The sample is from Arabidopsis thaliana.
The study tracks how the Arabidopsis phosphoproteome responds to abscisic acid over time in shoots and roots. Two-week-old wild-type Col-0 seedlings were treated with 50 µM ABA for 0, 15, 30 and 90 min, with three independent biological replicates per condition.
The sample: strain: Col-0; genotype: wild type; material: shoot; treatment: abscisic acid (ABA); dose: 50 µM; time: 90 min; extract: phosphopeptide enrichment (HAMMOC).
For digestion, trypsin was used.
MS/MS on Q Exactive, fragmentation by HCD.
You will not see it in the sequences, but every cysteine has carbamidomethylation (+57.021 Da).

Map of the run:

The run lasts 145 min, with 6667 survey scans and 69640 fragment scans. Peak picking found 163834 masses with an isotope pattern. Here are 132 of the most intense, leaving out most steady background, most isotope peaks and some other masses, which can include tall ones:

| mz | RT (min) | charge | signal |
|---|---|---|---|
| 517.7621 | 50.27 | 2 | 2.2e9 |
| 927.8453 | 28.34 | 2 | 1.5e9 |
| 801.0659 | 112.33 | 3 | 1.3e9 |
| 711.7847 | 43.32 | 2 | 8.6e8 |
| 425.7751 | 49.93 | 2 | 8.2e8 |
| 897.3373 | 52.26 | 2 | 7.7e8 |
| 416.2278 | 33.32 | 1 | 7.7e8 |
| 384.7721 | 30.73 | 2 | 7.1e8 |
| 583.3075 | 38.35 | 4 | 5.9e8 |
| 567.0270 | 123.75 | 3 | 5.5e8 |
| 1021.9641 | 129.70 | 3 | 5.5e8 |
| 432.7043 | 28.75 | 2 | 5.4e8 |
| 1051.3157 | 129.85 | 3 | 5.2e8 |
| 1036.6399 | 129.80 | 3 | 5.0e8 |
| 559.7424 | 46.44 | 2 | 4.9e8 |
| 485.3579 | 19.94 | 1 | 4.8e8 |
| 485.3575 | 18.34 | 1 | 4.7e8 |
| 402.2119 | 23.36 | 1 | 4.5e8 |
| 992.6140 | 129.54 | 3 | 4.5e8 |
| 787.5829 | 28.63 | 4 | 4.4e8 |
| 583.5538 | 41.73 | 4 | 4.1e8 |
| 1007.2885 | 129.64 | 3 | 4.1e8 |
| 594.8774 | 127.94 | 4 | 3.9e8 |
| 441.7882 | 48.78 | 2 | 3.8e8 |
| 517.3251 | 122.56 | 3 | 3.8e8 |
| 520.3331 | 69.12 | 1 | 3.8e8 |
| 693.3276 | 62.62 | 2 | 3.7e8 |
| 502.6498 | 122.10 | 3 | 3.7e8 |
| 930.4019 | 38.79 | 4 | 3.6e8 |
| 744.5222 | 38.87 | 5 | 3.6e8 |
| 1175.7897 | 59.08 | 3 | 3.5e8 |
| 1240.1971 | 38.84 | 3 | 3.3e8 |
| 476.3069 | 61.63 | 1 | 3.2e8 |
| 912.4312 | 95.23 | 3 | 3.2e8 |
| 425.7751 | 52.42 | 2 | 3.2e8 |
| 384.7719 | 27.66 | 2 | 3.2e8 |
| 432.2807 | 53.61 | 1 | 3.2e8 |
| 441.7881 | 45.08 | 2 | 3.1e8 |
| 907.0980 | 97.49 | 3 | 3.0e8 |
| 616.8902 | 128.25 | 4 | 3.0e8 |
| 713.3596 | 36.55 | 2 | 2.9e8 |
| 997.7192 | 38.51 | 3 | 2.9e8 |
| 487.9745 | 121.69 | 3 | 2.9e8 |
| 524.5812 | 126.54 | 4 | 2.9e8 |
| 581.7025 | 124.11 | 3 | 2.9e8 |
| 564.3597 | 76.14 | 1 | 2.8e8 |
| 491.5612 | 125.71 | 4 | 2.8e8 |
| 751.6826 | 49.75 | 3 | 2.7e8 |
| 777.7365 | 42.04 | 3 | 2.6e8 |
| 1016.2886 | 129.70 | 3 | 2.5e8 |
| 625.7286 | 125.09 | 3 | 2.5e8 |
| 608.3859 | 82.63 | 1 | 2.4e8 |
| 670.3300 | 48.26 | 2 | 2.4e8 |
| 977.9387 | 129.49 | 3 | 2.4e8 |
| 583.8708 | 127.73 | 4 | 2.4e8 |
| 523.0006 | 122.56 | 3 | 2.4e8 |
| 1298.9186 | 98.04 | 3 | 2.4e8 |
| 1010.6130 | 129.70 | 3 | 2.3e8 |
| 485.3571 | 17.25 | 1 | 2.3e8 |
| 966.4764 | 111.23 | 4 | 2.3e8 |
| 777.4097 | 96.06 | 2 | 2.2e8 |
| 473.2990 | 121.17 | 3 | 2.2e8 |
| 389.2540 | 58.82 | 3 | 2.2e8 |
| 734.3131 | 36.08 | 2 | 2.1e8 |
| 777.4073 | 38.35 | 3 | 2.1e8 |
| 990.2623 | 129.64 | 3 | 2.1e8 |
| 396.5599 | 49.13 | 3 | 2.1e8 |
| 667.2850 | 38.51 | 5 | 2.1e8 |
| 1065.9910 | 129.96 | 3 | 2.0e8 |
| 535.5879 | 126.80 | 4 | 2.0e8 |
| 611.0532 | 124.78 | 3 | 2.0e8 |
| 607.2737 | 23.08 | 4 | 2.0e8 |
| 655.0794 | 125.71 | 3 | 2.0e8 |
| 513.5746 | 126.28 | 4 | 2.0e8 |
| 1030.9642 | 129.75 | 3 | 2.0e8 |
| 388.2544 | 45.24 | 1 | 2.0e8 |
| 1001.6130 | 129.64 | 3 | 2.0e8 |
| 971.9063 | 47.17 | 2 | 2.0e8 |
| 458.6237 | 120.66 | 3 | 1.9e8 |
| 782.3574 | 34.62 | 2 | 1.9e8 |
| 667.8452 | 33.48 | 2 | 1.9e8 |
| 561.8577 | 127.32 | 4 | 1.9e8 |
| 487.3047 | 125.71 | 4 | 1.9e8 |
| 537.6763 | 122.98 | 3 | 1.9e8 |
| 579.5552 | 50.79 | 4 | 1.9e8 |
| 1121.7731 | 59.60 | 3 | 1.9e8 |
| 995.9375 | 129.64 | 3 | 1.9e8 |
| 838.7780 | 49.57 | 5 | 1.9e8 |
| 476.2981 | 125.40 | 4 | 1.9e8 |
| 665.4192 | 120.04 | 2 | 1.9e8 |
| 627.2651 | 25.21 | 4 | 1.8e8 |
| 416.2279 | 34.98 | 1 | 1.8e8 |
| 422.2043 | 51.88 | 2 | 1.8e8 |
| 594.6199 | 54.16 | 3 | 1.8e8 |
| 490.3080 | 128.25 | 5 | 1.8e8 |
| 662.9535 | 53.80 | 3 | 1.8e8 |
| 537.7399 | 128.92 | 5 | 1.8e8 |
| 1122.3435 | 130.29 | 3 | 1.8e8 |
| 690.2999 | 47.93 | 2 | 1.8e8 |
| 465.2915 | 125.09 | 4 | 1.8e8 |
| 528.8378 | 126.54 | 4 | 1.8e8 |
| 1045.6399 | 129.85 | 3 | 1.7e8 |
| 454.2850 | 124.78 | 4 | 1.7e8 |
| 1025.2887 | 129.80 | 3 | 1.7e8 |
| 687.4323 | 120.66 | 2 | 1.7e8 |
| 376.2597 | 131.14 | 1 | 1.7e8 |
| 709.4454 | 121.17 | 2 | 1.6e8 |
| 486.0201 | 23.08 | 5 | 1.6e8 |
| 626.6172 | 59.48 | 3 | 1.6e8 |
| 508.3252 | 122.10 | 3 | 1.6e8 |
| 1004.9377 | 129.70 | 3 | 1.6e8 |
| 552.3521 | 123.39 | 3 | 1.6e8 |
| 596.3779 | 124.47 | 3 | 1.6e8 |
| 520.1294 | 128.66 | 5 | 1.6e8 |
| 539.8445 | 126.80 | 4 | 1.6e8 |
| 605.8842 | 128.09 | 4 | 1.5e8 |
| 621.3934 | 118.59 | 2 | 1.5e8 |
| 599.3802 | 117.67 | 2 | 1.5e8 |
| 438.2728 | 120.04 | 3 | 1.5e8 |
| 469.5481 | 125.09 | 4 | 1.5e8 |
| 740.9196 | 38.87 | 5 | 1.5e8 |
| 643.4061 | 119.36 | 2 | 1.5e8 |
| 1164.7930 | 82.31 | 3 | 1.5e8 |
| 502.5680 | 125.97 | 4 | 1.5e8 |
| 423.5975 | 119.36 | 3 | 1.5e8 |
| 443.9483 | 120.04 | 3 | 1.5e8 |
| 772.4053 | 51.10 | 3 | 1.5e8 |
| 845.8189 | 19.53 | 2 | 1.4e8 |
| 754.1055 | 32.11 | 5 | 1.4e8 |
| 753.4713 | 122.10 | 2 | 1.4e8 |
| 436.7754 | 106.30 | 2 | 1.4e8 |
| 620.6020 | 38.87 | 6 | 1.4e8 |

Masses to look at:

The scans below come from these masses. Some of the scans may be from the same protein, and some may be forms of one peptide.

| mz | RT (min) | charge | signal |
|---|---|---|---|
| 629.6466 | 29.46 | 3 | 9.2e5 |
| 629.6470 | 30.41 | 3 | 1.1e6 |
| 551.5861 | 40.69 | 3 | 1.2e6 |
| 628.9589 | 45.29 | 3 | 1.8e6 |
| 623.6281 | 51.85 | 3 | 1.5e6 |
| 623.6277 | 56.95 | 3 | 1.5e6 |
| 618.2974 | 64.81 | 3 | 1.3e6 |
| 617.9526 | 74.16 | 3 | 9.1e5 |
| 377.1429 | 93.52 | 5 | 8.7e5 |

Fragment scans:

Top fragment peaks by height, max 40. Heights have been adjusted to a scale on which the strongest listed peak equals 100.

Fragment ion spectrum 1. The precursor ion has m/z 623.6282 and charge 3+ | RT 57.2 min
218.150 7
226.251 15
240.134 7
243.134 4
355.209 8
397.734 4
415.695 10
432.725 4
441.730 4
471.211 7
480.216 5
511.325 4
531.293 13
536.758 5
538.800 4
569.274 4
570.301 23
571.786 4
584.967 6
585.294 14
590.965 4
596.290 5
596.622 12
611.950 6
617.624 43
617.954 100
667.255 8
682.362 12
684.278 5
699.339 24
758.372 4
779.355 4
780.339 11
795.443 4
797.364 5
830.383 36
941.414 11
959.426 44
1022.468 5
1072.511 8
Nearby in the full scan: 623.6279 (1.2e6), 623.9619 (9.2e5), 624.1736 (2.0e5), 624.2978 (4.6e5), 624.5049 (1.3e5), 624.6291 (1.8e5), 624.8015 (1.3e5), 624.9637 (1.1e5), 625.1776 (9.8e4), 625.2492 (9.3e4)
Plausible peptides:
* QKS[Phospho]LM[Oxidation]LLEMESQHAK | 99%
Annotated peaks:
  218.150 y2
  240.134 b2-NH3
  243.134 LE internal
  355.209 y3
  415.695 y7++
  471.211 y8-H2O++
  480.216 y8++
  536.758 y9++
  570.301 y5
  590.965 p-H3PO4+++
  617.624 p-H2O+++
  617.954 p-NH3+++
  667.255 b5-NH3
  684.278 b5
  699.339 y6
  779.355 b6-H2O
  780.339 b6-NH3
  797.364 b6
  830.383 y7
  941.414 y8-H2O
  959.426 y8
  1022.468 b8-NH3
  1072.511 y9

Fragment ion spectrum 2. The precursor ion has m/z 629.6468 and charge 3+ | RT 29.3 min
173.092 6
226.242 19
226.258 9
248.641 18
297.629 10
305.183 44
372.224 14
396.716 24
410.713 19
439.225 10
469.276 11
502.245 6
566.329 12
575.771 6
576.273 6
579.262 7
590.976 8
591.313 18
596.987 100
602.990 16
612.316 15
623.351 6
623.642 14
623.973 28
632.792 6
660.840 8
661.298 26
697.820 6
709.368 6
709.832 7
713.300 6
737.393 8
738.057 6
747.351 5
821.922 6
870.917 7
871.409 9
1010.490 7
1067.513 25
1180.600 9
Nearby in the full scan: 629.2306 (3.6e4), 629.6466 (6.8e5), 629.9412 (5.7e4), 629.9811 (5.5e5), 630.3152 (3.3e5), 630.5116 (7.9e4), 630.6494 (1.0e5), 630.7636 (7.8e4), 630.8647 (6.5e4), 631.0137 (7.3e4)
Plausible peptides:
* RRNS[Phospho]LLGGSENGPPPQK | 99%
Annotated peaks:
  248.641 b4-H3PO4++
  297.629 b4++
  305.183 b5-H3PO4++
  372.224 y3
  410.713 b6++
  439.225 b7++
  469.276 y4
  502.245 b9-H2O++
  566.329 y5
  575.771 b10++
  576.273 b10++ 13C
  596.987 p-H3PO4+++
  612.316 b12-H3PO4++
  623.351 y6
  623.642 p-H2O+++
  623.973 p-NH3+++
  632.792 b11++
  660.840 b13-H3PO4++
  661.298 b12++
  709.368 b14-H3PO4++
  709.832 b13++
  737.393 y7
  821.922 b16-H3PO4++
  870.917 b16++
  1010.490 y10
  1067.513 y11
  1180.600 y12

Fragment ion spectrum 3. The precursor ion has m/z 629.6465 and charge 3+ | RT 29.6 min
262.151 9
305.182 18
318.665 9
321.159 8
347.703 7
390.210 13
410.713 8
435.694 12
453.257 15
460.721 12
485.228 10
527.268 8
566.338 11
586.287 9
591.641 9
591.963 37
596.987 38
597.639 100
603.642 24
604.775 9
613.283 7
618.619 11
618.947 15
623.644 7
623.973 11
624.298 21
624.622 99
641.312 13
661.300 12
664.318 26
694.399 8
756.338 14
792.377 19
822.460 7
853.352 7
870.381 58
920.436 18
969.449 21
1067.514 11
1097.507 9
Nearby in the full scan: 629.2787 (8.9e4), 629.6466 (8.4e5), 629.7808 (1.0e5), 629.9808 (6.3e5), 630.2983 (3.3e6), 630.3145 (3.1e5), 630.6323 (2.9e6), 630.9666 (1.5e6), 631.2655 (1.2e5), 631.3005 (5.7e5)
Same precursor as scan 2 and at about the same time. The peaks in common include that scan's b6++, b12++, y5 and y11.
Plausible peptides:
* RRNS[Phospho]LLGGSENGPPPQK | 60%
Annotated peaks:
  305.182 b5-H3PO4++
  410.713 b6++
  566.338 y5
  596.987 p-H3PO4+++
  623.644 p-H2O+++
  623.973 p-NH3+++
  661.300 b12++
  1067.514 y11

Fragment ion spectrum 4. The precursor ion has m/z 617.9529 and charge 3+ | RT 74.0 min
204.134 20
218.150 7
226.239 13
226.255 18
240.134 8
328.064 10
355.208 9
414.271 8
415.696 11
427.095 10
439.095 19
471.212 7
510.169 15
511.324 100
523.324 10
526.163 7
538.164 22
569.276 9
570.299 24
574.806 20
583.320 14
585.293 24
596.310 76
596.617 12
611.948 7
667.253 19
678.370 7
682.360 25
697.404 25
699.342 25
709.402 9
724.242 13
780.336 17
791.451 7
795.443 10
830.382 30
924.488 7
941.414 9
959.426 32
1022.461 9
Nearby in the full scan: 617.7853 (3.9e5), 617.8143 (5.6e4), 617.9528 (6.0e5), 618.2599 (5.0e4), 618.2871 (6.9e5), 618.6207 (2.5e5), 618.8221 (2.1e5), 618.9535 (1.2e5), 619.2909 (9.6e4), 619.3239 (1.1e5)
Compared with scan 1, this peptide measures about 17.03 Da lighter. Recurring here: scan 1's y2, y3, y5, y6, y7, y7++ and y8. Moved by the same mass: scan 1's b5 to 667.253, b6 to 780.336.
Plausible peptides:
* [Gln->pyro-Glu]-QKS[Phospho]LM[Oxidation]LLEMESQHAK | 99%
Annotated peaks:
  218.150 y2
  240.134 b2
  355.208 y3
  415.696 y7++
  471.212 y8-H2O++
  569.276 b5-H3PO4
  570.299 y5
  585.293 p-H3PO4+++
  596.617 p-CH4SO+++
  611.948 p-H2O+++
  667.253 b5
  682.360 b6-H3PO4
  699.342 y6
  780.336 b6
  795.443 b7-H3PO4
  830.382 y7
  924.488 b8-H3PO4
  941.414 y8-H2O
  959.426 y8
  1022.461 b8

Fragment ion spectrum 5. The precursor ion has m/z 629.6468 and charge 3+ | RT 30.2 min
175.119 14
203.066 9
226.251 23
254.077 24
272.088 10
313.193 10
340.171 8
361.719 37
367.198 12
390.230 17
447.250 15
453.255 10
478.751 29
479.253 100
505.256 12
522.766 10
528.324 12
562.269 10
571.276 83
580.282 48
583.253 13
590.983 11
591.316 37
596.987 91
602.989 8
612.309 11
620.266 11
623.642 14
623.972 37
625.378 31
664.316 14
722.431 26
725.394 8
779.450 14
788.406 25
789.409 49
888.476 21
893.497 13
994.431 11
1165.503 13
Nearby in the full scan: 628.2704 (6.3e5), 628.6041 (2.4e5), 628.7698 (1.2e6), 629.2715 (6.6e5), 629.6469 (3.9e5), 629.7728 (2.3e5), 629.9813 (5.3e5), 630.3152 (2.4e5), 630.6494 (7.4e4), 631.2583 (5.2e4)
Plausible peptides:
* RNS[Phospho]LLGGSENGPPPQKR | 99%
Annotated peaks:
  175.119 y1
  313.193 y5++
  340.171 b3-H3PO4
  361.719 y6++
  390.230 y7++
  447.250 y8++
  453.255 b4-H3PO4
  528.324 y4
  583.253 b11++
  596.987 p-H3PO4+++
  612.309 y12++
  623.642 p-H2O+++
  623.972 p-NH3+++
  625.378 y5
  664.316 b5
  722.431 y6
  725.394 y14++
  779.450 y7
  893.497 y8
  994.431 b9
  1165.503 b11

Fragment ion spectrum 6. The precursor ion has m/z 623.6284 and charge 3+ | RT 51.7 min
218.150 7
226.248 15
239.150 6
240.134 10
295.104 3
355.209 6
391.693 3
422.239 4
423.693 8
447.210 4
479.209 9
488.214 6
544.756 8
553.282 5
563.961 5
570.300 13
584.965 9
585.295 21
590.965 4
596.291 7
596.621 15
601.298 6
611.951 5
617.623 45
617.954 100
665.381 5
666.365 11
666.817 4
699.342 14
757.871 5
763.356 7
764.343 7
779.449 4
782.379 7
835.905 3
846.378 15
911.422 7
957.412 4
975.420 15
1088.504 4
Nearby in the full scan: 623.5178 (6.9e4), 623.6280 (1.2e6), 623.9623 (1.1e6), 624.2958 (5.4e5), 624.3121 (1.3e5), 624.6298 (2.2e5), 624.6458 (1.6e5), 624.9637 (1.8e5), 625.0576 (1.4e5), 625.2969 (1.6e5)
The same precursor as scan 1, but 6 min earlier. A modification may sit on another residue here, which would move the fragments between the two sites. Shared peaks include scan 1's y2, y3, y5 and y6.
Plausible peptides:
* QKS[Phospho]LMLLEM[Oxidation]ESQHAK | 99%
Annotated peaks:
  218.150 y2
  239.150 b2-H2O
  240.134 b2-NH3
  355.209 y3
  391.693 y7-CH4SO++
  423.693 y7++
  479.209 y8-H2O++
  488.214 y8++
  544.756 y9++
  570.300 y5
  590.965 p-H3PO4+++
  601.298 y10++
  617.623 p-H2O+++
  617.954 p-NH3+++
  666.817 y11++
  699.342 y6
  757.871 y13-H3PO4++
  763.356 b6-H2O
  764.343 b6-NH3
  782.379 y7-CH4SO
  846.378 y7
  911.422 y8-CH4SO
  957.412 y8-H2O
  975.420 y8
  1088.504 y9

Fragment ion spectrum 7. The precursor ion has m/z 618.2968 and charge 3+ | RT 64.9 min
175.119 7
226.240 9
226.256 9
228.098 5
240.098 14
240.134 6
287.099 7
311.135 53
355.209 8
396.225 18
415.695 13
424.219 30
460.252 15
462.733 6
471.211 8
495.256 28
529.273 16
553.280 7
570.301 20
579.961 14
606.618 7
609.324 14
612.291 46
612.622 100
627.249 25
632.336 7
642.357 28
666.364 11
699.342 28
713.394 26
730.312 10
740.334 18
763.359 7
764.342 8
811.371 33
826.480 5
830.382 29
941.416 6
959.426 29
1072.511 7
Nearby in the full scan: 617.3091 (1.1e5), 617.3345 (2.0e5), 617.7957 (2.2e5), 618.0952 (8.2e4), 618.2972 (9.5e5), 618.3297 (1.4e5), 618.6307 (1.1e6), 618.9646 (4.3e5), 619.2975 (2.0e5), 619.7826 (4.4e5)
Compared with scan 1, this peptide measures about 15.99 Da lighter. Shared peaks include that scan's y3, y5, y6, y7, y7++, y8 and y9.
Plausible peptides:
* QKS[Phospho]LMLLEMESQHAK | 90%
Annotated peaks:
  240.134 b2-NH3
  355.209 y3
  415.695 y7++
  471.211 y8-H2O++
  570.301 y5
  612.291 p-H2O+++
  612.622 p-NH3+++
  699.342 y6
  763.359 b6-H2O
  764.342 b6-NH3
  830.382 y7
  941.416 y8-H2O
  959.426 y8
  1072.511 y9

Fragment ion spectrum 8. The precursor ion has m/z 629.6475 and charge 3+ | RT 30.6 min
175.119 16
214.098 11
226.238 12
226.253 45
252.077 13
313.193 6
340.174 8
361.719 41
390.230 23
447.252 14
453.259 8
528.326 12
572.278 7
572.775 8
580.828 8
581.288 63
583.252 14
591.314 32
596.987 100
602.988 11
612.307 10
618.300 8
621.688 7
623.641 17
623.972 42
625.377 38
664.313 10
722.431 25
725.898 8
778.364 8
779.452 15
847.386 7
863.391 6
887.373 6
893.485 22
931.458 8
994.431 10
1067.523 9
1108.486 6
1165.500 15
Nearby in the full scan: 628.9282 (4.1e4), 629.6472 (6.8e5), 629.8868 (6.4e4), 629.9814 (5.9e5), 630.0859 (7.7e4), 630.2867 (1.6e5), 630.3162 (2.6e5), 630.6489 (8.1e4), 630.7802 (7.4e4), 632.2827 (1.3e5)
Same precursor as scan 5 and at about the same time. Shared peaks include scan 5's y5, y5++, y6, y6++, y7, y7++, y8++ and y12++.
Plausible peptides:
* RNS[Phospho]LLGGSENGPPPQKR | 99%
Annotated peaks:
  175.119 y1
  313.193 y5++
  340.174 b3-H3PO4
  361.719 y6++
  390.230 y7++
  447.252 y8++
  453.259 b4-H3PO4
  528.326 y4
  583.252 b11++
  596.987 p-H3PO4+++
  612.307 y12++
  623.641 p-H2O+++
  623.972 p-NH3+++
  625.377 y5
  664.313 b5
  722.431 y6
  778.364 b7
  779.452 y7
  847.386 b8-H2O
  994.431 b9
  1067.523 b11-H3PO4
  1108.486 b10
  1165.500 b11

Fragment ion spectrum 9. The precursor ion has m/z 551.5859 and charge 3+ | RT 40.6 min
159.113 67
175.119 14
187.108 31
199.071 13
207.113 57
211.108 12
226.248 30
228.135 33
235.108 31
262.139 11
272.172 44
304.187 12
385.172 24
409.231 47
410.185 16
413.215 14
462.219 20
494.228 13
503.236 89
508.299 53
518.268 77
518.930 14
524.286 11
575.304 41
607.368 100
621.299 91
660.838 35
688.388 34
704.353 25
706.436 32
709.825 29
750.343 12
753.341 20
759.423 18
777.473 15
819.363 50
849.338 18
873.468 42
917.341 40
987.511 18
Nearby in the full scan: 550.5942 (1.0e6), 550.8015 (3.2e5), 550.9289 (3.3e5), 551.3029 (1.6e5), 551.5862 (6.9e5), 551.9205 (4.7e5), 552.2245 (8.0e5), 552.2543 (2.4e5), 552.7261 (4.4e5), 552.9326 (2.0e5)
Plausible peptides:
* FSGSES[Phospho]SNAVVVHPR | 55%
* FSGSESS[Phospho]NAVVVHPR | 40%
The fragments leave the site open.
Annotated peaks (first sequence):
  175.119 y1
  207.113 a2
  235.108 b2
  272.172 y2
  304.187 y5++
  409.231 y3
  508.299 y4
  518.930 p-H3PO4+++
  524.286 y10-H3PO4++
  607.368 y5
  660.838 y13-H3PO4++
  704.353 y14-H3PO4++
  706.436 y6
  709.825 y13++
  753.341 y14++
  777.473 y7
  849.338 b9-H3PO4
Apparently also in the isolation window: LNNAILAEDK, 2+, precursor 550.80. Ions: b2 228.135, y2 262.139, b4 413.215, y4 462.219, y5 575.304, y6 688.388, y7 759.423, y8 873.468, y9 987.511

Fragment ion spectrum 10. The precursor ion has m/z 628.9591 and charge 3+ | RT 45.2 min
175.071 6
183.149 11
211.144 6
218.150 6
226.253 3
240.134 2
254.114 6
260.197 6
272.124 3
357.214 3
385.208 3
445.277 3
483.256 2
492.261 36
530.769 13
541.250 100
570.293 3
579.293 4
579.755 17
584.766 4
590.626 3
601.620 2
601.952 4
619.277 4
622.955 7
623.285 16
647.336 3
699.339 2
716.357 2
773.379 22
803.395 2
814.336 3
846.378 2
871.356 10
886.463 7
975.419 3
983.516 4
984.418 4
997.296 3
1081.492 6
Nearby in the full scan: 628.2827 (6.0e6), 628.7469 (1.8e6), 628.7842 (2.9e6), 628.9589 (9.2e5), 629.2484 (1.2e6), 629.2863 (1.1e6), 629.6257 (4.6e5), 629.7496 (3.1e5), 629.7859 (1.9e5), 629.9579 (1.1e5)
Compared with scan 6, the neutral mass is about 15.99 Da heavier. The peaks in common include scan 6's y2, y5, y6, y7 and y8.
Plausible peptides:
* QKS[Phospho]LM[Oxidation]LLEM[Oxidation]ESQHAK | 90%
Annotated peaks:
  218.150 y2
  240.134 b2-NH3
  570.293 y5
  584.766 b9-H2O++
  622.955 p-H2O+++
  623.285 p-NH3+++
  699.339 y6
  846.378 y7
  975.419 y8

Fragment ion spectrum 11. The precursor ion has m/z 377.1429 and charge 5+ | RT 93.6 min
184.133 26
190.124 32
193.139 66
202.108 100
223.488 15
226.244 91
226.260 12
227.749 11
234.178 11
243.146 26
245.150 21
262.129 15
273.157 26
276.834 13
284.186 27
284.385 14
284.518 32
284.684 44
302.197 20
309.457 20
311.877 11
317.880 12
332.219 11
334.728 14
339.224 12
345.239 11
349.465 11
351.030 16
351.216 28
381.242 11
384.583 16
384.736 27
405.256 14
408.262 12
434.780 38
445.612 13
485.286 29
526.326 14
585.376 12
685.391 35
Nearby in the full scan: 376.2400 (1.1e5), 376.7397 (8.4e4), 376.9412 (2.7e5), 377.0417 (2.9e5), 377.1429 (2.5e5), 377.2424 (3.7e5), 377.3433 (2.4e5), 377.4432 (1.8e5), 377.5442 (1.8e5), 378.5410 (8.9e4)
Plausible peptides: unidentified

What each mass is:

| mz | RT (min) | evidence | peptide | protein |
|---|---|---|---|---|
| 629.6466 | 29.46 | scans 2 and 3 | RRNS[Phospho]LLGGSENGPPPQK | EDL1 |
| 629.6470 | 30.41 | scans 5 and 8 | RNS[Phospho]LLGGSENGPPPQKR | EDL1 |
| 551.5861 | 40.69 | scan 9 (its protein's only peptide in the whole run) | FSGSES[Phospho]SNAVVVHPR (site uncertain) | TMK1 (rests on one peptide) |
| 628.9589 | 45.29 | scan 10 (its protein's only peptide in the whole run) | QKS[Phospho]LM[Oxidation]LLEM[Oxidation]ESQHAK | LLR1 (rests on one peptide) |
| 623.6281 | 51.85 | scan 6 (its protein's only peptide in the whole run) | QKS[Phospho]LMLLEM[Oxidation]ESQHAK | LLR1 (rests on one peptide) |
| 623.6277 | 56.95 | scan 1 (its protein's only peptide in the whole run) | QKS[Phospho]LM[Oxidation]LLEMESQHAK | LLR1 (rests on one peptide) |
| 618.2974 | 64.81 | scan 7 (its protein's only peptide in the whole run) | QKS[Phospho]LMLLEMESQHAK | LLR1 (rests on one peptide) |
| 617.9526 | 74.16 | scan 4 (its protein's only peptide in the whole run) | [Gln->pyro-Glu]-QKS[Phospho]LM[Oxidation]LLEMESQHAK | LLR1 (rests on one peptide) |
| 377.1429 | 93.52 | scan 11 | unassigned | - |

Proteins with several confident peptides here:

- Scans 2, 5 and 8: 2 peptides of EID1-like F-box protein 1 (EDL1, Q9LF38). These scans cover residues 270-287 of its 293 residues. Scan 3 may belong here too.